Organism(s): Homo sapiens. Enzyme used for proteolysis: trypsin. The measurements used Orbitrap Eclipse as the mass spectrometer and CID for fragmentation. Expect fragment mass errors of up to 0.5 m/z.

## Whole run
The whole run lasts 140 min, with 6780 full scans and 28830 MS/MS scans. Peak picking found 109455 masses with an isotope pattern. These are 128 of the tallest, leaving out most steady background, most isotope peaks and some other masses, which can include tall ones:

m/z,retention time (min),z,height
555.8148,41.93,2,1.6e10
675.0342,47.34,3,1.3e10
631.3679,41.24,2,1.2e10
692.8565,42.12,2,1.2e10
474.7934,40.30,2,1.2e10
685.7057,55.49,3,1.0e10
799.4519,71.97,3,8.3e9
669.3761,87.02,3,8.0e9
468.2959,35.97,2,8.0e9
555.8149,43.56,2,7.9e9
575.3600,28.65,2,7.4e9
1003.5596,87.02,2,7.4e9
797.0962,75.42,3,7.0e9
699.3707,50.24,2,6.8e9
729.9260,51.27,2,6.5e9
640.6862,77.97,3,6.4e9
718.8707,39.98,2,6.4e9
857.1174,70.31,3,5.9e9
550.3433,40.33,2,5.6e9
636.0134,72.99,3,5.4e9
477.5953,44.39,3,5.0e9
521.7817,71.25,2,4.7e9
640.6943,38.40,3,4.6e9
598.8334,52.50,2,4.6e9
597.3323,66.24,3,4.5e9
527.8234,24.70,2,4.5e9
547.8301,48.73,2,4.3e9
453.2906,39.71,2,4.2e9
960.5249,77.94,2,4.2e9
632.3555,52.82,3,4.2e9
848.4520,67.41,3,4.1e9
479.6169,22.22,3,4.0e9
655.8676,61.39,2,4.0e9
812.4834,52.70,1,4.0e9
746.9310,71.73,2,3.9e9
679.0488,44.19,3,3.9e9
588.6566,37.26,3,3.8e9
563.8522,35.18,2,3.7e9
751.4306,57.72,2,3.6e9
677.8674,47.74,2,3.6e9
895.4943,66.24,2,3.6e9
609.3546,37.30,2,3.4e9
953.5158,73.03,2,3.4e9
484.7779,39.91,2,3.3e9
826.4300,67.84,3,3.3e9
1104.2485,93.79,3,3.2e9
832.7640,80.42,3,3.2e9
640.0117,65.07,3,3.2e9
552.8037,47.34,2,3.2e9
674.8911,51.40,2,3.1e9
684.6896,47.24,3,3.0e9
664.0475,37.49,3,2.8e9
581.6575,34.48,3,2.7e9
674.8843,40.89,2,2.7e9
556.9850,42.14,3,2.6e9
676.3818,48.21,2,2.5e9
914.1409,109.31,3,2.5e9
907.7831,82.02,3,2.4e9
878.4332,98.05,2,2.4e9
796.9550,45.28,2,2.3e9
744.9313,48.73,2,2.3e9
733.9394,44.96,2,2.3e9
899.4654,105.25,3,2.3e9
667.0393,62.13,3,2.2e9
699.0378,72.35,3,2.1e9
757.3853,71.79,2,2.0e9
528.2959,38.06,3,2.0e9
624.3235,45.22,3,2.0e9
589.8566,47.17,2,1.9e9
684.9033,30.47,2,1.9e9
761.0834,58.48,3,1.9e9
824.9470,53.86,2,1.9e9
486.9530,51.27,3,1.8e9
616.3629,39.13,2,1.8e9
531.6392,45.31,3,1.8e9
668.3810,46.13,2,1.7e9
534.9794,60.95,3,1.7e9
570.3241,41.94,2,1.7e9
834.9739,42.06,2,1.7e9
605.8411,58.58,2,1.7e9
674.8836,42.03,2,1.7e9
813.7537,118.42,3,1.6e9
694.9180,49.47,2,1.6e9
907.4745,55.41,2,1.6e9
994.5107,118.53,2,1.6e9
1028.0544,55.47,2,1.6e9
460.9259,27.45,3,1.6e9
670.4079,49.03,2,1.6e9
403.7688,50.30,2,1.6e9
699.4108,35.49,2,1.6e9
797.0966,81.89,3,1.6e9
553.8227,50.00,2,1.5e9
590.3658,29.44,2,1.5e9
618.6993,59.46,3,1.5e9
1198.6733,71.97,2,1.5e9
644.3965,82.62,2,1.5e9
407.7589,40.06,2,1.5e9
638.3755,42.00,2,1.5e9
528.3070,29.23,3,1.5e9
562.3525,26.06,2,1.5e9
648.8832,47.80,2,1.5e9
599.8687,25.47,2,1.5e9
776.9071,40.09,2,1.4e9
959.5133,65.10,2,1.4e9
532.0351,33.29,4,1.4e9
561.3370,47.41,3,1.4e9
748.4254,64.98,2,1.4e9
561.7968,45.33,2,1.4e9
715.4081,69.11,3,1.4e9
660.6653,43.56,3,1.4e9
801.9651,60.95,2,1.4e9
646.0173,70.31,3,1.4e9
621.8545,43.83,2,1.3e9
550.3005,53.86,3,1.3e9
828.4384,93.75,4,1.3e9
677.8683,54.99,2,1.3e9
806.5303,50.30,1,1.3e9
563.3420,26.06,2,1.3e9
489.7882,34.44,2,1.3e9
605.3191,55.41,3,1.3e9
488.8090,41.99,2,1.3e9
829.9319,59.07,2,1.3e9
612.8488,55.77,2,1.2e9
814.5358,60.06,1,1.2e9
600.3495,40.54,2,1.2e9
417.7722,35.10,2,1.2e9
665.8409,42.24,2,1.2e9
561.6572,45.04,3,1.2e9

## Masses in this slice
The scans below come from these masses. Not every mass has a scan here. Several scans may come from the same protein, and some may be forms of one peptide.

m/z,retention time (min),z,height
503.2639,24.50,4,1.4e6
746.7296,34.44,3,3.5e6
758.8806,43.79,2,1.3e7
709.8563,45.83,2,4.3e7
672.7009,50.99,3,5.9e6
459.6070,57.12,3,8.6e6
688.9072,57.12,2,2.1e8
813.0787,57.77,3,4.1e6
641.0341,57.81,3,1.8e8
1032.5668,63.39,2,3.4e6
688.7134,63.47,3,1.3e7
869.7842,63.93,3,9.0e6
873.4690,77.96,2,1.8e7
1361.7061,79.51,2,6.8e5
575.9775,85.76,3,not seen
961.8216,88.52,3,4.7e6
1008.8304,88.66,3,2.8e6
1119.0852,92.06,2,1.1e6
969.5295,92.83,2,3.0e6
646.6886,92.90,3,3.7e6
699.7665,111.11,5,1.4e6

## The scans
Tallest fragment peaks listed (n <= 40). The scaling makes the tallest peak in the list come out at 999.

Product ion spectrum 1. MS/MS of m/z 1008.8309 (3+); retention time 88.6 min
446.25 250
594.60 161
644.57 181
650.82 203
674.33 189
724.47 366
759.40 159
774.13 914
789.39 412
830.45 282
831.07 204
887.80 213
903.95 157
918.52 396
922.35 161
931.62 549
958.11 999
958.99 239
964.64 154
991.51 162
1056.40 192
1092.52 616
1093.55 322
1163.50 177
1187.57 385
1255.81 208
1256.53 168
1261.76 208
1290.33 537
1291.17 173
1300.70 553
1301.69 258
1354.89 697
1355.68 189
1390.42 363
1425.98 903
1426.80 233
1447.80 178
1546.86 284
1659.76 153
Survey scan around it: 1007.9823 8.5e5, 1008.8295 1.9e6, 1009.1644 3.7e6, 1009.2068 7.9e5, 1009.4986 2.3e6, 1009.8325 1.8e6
Rank 1: (tmtpro)-YYQGSQGVIFVLDSASSEDDLEAAR
Certainty: confident
Assigned peaks:
m/z 446.25: y4
m/z 594.60: b8++
m/z 650.82: b9++
m/z 674.33: y6
m/z 724.47: b10++
m/z 759.40: b3
m/z 774.13: b11++
m/z 789.39: y7
m/z 830.45: b12++
m/z 887.80: b13++
m/z 918.52: y8
m/z 931.62: b14++
m/z 958.11: b15-H2O++
m/z 1092.52: y10
m/z 1093.55: y10 iso1
m/z 1163.50: y11
m/z 1187.57: b8
m/z 1290.33: b21++
m/z 1300.70: b9
m/z 1301.69: b9 iso1
m/z 1354.89: b22++
m/z 1390.42: b23++
m/z 1425.98: b24++
m/z 1447.80: b10
m/z 1546.86: b11

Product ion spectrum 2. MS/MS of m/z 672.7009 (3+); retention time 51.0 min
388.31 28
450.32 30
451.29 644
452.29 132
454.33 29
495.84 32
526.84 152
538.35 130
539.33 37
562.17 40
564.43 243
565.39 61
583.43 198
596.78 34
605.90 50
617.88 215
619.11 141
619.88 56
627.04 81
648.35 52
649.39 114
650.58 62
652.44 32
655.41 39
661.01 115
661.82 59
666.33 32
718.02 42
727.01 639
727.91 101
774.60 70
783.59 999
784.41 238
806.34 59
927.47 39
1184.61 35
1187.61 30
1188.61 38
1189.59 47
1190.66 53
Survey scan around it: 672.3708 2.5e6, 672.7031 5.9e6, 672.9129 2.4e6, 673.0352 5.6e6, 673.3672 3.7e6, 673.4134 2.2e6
Rank 1: (tmtpro)-AC(cam)QAATTDSELLK(tmtpro)
Certainty: probable
Lower-ranked matches: (tmtpro)-MENSGNSVSEIIK(tmtpro) (unlikely)
More than one peptide fits the precursor and some of the fragments.
Assigned peaks for the leading candidate:
m/z 451.29: y1
m/z 452.29: y1 iso1
m/z 454.33: b6++
m/z 562.17: b8++
m/z 564.43: y2
m/z 565.39: y2 iso1
m/z 727.01: b11++
m/z 783.59: b12++

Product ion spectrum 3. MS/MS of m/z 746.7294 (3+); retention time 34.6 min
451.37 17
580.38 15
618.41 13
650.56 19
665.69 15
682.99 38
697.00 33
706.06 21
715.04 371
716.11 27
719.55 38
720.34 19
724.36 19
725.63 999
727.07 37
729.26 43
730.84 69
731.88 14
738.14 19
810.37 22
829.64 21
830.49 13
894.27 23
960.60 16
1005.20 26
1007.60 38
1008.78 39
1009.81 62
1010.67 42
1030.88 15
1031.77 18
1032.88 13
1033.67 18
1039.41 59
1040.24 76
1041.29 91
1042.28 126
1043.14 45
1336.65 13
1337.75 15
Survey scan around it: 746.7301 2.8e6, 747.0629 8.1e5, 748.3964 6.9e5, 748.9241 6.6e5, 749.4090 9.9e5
Rank 1: (tmtpro)-M(ox)ENDESAK(tmtpro)EEK(tmtpro)
Certainty: probable
Assigned peaks:
m/z 706.06: y7-H2O++
m/z 715.04: y7++
m/z 810.37: b4
m/z 829.64: y9++

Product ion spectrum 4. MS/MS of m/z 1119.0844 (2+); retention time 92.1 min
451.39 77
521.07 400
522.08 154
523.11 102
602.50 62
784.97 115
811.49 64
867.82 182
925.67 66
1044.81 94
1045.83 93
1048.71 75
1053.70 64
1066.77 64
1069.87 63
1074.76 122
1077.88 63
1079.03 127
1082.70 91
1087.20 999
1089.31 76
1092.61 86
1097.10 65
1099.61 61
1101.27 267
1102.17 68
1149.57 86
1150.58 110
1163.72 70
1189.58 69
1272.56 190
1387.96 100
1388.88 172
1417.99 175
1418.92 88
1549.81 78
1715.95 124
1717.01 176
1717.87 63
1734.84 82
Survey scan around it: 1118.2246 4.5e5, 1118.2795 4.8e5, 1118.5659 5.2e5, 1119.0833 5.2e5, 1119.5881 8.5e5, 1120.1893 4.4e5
Rank 1: (tmtpro)-LLAALM(ox)DDEVGSGEDLLR
Certainty: possible
Assigned peaks:
m/z 602.50: b3
m/z 1048.71: b7
m/z 1074.76: y10
m/z 1163.72: b8
m/z 1189.58: y11

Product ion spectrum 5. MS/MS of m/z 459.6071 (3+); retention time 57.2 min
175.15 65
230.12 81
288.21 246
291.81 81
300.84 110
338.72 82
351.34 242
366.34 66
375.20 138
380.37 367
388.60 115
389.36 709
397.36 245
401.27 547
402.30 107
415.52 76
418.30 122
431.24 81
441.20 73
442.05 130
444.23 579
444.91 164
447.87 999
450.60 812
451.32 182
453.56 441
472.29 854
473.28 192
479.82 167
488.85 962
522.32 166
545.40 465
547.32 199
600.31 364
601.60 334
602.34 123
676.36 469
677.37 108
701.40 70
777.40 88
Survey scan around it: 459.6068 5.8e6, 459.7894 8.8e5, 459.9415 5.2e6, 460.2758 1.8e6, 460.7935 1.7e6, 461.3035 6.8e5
Rank 1: (tmtpro)-LEETQALLR
Certainty: confident
Assigned peaks:
m/z 175.15: y1
m/z 288.21: y2
m/z 300.84: y5++
m/z 338.72: b3++
m/z 351.34: y6++
m/z 380.37: b4-H2O++
m/z 389.36: b4++
m/z 401.27: y3
m/z 402.30: y3 iso1
m/z 415.52: y7++
m/z 418.30: b1
m/z 444.23: b5-H2O++
m/z 472.29: y4
m/z 473.28: y4 iso1
m/z 479.82: b6-H2O++
m/z 488.85: b6++
m/z 545.40: b7++
m/z 547.32: b2
m/z 600.31: y5
m/z 601.60: b8++
m/z 676.36: b3
m/z 677.37: b3 iso1
m/z 701.40: y6
m/z 777.40: b4

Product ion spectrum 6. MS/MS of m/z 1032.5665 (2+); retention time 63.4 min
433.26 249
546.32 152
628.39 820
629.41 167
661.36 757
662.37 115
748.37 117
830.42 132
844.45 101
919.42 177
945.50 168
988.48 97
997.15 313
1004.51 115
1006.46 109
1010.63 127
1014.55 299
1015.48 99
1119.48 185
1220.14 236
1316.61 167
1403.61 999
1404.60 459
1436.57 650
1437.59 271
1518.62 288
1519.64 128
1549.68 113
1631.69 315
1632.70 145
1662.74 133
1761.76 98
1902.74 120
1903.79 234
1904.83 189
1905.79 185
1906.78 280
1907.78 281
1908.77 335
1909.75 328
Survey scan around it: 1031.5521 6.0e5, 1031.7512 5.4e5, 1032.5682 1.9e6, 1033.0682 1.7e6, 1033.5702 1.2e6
Rank 1: (tmtpro)-QIDSGSNLTTDLIVQR
Certainty: confident
Assigned peaks:
m/z 433.26: b1
m/z 546.32: b2
m/z 628.39: y5
m/z 629.41: y5 iso1
m/z 661.36: b3
m/z 662.37: b3 iso1
m/z 748.37: b4
m/z 844.45: y7
m/z 945.50: y8
m/z 988.48: b7-H2O
m/z 1006.46: b7
m/z 1119.48: b8
m/z 1316.61: y12
m/z 1403.61: y13
m/z 1404.60: y13 iso1
m/z 1436.57: b11
m/z 1437.59: b11 iso1
m/z 1518.62: y14
m/z 1519.64: y14 iso1
m/z 1549.68: b12
m/z 1631.69: y15
m/z 1632.70: y15 iso1
m/z 1662.74: b13
m/z 1761.76: b14

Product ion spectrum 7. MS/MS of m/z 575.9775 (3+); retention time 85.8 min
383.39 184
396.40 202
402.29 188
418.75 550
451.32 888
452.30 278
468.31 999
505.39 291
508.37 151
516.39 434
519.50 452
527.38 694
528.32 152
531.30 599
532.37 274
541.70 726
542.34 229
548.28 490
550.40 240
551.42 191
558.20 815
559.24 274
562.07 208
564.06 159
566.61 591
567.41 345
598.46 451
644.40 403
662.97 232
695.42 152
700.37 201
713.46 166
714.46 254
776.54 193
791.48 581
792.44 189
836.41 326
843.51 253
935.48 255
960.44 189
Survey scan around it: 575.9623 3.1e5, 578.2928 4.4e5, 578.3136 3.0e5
Rank 1: (tmtpro)-AEMEAVFLENLR
Certainty: probable
Assigned peaks:
m/z 383.39: b4++
m/z 396.40: y6++
m/z 402.29: y3
m/z 468.31: b6++
m/z 505.39: b2
m/z 531.30: y4
m/z 532.37: y4 iso1
m/z 541.70: b7++
m/z 598.46: b8++
m/z 644.40: y5
m/z 662.97: b9++
m/z 776.54: b11++
m/z 791.48: y6
m/z 792.44: y6 iso1
m/z 836.41: b5
m/z 935.48: b6

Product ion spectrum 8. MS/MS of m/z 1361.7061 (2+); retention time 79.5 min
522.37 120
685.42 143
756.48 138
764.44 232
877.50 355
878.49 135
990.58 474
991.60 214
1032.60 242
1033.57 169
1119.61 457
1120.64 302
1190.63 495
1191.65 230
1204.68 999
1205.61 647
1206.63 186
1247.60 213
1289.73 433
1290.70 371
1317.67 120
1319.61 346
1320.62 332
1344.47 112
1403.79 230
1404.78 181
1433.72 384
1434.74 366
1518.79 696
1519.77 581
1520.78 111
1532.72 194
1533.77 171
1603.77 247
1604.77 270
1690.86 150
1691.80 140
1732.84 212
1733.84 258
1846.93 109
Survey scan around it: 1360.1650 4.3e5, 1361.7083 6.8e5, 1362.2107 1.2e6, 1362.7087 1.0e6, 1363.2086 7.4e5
Rank 1: (tmtpro)-TTEQLIEAVNN(deam)GDFEAYAK(tmtpro)
Certainty: confident
Assigned peaks:
m/z 522.37: y2
m/z 685.42: y3
m/z 756.48: y4
m/z 764.44: b4
m/z 877.50: b5
m/z 878.49: b5 iso1
m/z 990.58: b6
m/z 991.60: b6 iso1
m/z 1032.60: y6
m/z 1033.57: y6 iso1
m/z 1119.61: b7
m/z 1120.64: b7 iso1
m/z 1190.63: b8
m/z 1191.65: b8 iso1
m/z 1204.68: y8
m/z 1205.61: y8 iso1
m/z 1289.73: b9
m/z 1290.70: b9 iso1
m/z 1319.61: y9
m/z 1320.62: y9 iso1
m/z 1403.79: b10
m/z 1404.78: b10 iso1
m/z 1433.72: y10
m/z 1434.74: y10 iso1
m/z 1518.79: b11
m/z 1519.77: b11 iso1
m/z 1532.72: y11
m/z 1533.77: y11 iso1
m/z 1603.77: y12
m/z 1604.77: y12 iso1
m/z 1690.86: b13
m/z 1691.80: b13 iso1
m/z 1732.84: y13
m/z 1733.84: y13 iso1

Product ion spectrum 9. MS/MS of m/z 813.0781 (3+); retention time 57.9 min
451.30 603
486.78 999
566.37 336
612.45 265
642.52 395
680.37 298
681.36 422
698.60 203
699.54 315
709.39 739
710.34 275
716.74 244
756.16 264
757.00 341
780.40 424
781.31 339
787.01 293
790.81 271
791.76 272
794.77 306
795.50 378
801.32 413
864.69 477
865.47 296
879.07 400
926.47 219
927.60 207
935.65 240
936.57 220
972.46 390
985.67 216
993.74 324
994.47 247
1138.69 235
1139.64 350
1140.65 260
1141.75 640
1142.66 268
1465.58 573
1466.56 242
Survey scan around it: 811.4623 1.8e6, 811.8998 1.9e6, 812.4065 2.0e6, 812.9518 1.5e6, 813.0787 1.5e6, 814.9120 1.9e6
Rank 1: unassigned

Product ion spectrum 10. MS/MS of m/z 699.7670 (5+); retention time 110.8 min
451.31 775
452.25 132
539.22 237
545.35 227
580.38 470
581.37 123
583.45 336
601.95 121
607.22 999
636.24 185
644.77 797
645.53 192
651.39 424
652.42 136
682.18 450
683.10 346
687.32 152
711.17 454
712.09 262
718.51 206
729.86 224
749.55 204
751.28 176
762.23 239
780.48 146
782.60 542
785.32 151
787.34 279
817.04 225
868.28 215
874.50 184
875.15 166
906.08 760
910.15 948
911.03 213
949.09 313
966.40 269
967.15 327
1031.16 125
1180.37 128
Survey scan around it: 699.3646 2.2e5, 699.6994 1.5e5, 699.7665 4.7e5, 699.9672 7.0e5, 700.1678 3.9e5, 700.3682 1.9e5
Rank 1: (tmtpro)-EK(tmtpro)EFEETMDALQADIDQLEAEK(tmtpro)
Certainty: confident
Assigned peaks:
m/z 451.31: y1
m/z 452.25: y1 iso1
m/z 580.38: y2
m/z 581.37: y2 iso1
m/z 636.24: b5++
m/z 651.39: y3
m/z 652.42: y3 iso1
m/z 718.51: y10++
m/z 751.28: b7++
m/z 780.48: y4
m/z 782.60: y11++
m/z 817.04: b8++
m/z 874.50: y13++ or b9++
m/z 910.15: b10++
m/z 966.40: b11++
m/z 1180.37: b15++

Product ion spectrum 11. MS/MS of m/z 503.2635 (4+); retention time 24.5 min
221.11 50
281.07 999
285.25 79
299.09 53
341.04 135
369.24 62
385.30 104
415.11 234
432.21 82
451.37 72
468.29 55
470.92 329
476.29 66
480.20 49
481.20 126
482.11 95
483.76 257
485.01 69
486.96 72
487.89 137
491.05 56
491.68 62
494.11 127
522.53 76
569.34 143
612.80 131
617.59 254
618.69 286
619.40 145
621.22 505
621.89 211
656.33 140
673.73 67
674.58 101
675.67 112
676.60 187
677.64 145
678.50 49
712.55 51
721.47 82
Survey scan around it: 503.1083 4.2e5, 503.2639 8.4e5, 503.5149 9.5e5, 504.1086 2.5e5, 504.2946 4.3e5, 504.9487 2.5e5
Rank 1: (tmtpro)-K(tmtpro)GGN(deam)C(cam)DLSHQER
Certainty: probable
Assigned peaks:
m/z 285.25: y4++
m/z 369.24: b1++
m/z 385.30: y6++
m/z 432.21: y3
m/z 483.76: b4++
m/z 569.34: y4
m/z 621.22: b6++
m/z 656.33: y5
m/z 712.55: b8-H2O++
m/z 721.47: b8++

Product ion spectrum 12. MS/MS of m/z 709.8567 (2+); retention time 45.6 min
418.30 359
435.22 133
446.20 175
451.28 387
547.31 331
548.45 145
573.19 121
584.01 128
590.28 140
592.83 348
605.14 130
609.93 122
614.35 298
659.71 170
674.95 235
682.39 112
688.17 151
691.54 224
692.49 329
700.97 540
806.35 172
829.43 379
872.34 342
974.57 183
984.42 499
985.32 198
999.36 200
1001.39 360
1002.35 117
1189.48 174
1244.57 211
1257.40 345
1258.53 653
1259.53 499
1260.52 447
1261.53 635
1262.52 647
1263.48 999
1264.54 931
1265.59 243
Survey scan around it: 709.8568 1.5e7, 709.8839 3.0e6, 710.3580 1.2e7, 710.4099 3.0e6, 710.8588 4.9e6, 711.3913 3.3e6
Rank 1: (tmtpro)-LEYC(cam)NPYR
Certainty: probable
Assigned peaks:
m/z 418.30: b1
m/z 435.22: y3
m/z 547.31: b2
m/z 548.45: b2 iso1
m/z 682.39: a3
m/z 700.97: precursor-H2O++
m/z 872.34: y6
m/z 984.42: b5
m/z 985.32: b5 iso1
m/z 1001.39: y7
m/z 1002.35: y7 iso1
m/z 1244.57: b7

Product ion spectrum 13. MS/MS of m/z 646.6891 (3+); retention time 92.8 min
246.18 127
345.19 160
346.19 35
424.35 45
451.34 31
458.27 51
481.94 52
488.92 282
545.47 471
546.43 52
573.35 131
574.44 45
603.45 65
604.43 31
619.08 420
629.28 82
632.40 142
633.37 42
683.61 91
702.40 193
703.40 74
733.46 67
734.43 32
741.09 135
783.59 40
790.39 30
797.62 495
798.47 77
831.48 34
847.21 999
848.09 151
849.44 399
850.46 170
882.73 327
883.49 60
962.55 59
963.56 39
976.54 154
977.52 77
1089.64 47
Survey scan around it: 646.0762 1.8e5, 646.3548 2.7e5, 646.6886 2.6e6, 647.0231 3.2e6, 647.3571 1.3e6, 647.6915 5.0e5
Rank 1: (tmtpro)-DLVTGGELFEDIVAR
Certainty: confident
Assigned peaks:
m/z 246.18: y2
m/z 345.19: y3
m/z 458.27: y4
m/z 481.94: y8++
m/z 488.92: b7++
m/z 545.47: b8++
m/z 573.35: y5
m/z 574.44: y5 iso1
m/z 603.45: y11++
m/z 619.08: b9++
m/z 632.40: b3
m/z 633.37: b3 iso1
m/z 683.61: b10++
m/z 702.40: y6
m/z 733.46: b4
m/z 734.43: b4 iso1
m/z 741.09: b11++
m/z 790.39: b5
m/z 797.62: b12++
m/z 831.48: y7-H2O
m/z 847.21: b13++
m/z 849.44: y7
m/z 850.46: y7 iso1
m/z 882.73: b14++
m/z 962.55: y8
m/z 963.56: y8 iso1
m/z 976.54: b7
m/z 977.52: b7 iso1
m/z 1089.64: b8

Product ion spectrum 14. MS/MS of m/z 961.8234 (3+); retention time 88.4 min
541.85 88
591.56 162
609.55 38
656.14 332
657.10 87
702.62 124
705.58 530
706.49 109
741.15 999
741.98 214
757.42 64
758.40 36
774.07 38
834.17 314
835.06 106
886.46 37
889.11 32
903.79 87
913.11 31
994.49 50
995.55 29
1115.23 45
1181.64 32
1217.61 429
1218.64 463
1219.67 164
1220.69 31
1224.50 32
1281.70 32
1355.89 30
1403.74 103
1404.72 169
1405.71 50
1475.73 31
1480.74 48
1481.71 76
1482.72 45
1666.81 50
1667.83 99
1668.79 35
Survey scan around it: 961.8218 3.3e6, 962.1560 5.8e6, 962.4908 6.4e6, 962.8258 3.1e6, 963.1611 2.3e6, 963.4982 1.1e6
Rank 1: (tmtpro)-AAGSSGFEAVEVAWPYAETPEALAR
Certainty: probable
Assigned peaks:
m/z 541.85: b9++
m/z 609.55: y11++
m/z 656.14: b11++ or y6
m/z 702.62: y12++
m/z 705.58: b12++
m/z 741.15: b13++
m/z 757.42: y7
m/z 758.40: y7 iso1
m/z 834.17: b14++
m/z 886.46: y8
m/z 994.49: b8-NH3
m/z 995.55: b8-NH3 iso1
m/z 1181.64: b10
m/z 1217.61: y11
m/z 1218.64: b21-H2O++
m/z 1403.74: y12
m/z 1480.74: b13
m/z 1666.81: b14

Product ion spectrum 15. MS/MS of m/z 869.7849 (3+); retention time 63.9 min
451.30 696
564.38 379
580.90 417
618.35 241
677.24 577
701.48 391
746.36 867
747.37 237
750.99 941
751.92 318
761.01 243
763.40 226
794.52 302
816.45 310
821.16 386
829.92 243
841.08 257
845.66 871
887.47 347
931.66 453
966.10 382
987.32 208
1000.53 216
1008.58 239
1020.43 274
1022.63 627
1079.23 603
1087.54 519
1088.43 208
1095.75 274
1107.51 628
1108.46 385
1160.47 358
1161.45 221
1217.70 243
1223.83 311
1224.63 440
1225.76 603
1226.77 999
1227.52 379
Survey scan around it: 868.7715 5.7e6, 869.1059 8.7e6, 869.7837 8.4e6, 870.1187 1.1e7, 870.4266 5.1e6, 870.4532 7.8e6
Rank 1: (tmtpro)-LAEQPEDC(cam)TMQLADHIK(tmtpro)
Certainty: confident
Assigned peaks:
m/z 451.30: y1
m/z 564.38: y2
m/z 618.35: b3
m/z 701.48: y3
m/z 746.36: b4
m/z 747.37: b4 iso1
m/z 761.01: y10++
m/z 816.45: y4
m/z 887.47: y5
m/z 931.66: y13++
m/z 1000.53: y6
m/z 1022.63: b15++
m/z 1079.23: b16++
m/z 1087.54: b7
m/z 1088.43: b7 iso1
m/z 1095.75: y16++

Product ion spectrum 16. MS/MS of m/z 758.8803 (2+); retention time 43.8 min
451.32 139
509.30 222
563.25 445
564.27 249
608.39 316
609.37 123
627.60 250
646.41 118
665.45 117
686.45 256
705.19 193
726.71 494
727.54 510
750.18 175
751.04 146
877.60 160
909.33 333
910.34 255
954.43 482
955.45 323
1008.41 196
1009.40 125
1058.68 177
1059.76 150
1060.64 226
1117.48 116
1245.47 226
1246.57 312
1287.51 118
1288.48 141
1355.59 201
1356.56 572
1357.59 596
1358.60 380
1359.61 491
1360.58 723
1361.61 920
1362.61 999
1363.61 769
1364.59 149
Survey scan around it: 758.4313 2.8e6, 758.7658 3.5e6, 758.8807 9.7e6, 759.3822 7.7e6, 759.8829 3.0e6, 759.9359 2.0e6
Rank 1: (tmtpro)-GFVGC(cam)EYQPR
Certainty: confident
Assigned peaks:
m/z 509.30: b2
m/z 563.25: y4
m/z 608.39: b3
m/z 609.37: b3 iso1
m/z 665.45: b4
m/z 750.18: precursor-H2O++
m/z 909.33: y7
m/z 954.43: b6
m/z 955.45: b6 iso1
m/z 1008.41: y8
m/z 1009.40: y8 iso1
m/z 1117.48: b7
m/z 1245.47: b8

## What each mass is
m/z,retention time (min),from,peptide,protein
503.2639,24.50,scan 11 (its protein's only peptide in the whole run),(tmtpro)-K(tmtpro)GGN(deam)C(cam)DLSHQER,DSN1 (rests on one peptide)
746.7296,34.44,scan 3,(tmtpro)-M(ox)ENDESAK(tmtpro)EEK(tmtpro),MYEF2
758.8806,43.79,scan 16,(tmtpro)-GFVGC(cam)EYQPR,HYI
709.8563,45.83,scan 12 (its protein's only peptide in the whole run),(tmtpro)-LEYC(cam)NPYR,FECH (rests on one peptide)
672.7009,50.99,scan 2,(tmtpro)-AC(cam)QAATTDSELLK(tmtpro),TLN2
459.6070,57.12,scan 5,(tmtpro)-LEETQALLR,DCTN1
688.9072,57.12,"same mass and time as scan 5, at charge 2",(tmtpro)-LEETQALLR,DCTN1
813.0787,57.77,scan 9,unknown,-
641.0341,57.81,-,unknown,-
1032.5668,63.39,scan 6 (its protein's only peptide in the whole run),(tmtpro)-QIDSGSNLTTDLIVQR,PCYT2 (rests on one peptide)
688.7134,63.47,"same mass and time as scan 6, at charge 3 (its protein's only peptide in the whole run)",(tmtpro)-QIDSGSNLTTDLIVQR,PCYT2 (rests on one peptide)
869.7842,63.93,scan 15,(tmtpro)-LAEQPEDC(cam)TMQLADHIK(tmtpro),DCTN1
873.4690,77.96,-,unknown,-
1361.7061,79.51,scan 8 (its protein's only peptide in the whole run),(tmtpro)-TTEQLIEAVNN(deam)GDFEAYAK(tmtpro),CAMK2B (rests on one peptide)
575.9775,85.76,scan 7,(tmtpro)-AEMEAVFLENLR,HYI
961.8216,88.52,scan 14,(tmtpro)-AAGSSGFEAVEVAWPYAETPEALAR,HYI
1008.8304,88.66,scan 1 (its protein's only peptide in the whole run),(tmtpro)-YYQGSQGVIFVLDSASSEDDLEAAR,ARL15 (rests on one peptide)
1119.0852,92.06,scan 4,(tmtpro)-LLAALM(ox)DDEVGSGEDLLR (uncertain),"TLN2, if the peptide is right"
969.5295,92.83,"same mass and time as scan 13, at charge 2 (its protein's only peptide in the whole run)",(tmtpro)-DLVTGGELFEDIVAR,CAMK2B (or a close relative) (rests on one peptide)
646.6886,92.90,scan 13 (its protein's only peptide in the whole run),(tmtpro)-DLVTGGELFEDIVAR,CAMK2B (or a close relative) (rests on one peptide)
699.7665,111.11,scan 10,(tmtpro)-EK(tmtpro)EFEETMDALQADIDQLEAEK(tmtpro),DCTN1

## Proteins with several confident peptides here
- Scans 5, 10 and 15: 3 peptides of Dynactin subunit 1 (DCTN1, Q14203). These scans cover residues 735-751, 998-1006 and 1009-1030 of its 1278 residues.
- Scans 7, 14 and 16: 3 peptides of Putative hydroxypyruvate isomerase (HYI, Q5T013). These scans cover residues 26-50, 123-134 and 244-253 of its 277 residues.
- Scans 8 and 13: 2 peptides of Calcium/calmodulin-dependent protein kinase type II subunit beta (CAMK2B, Q13554). These scans cover residues 91-105 and 541-559 of its 666 residues. 1 of the peptides could also come from a close relative.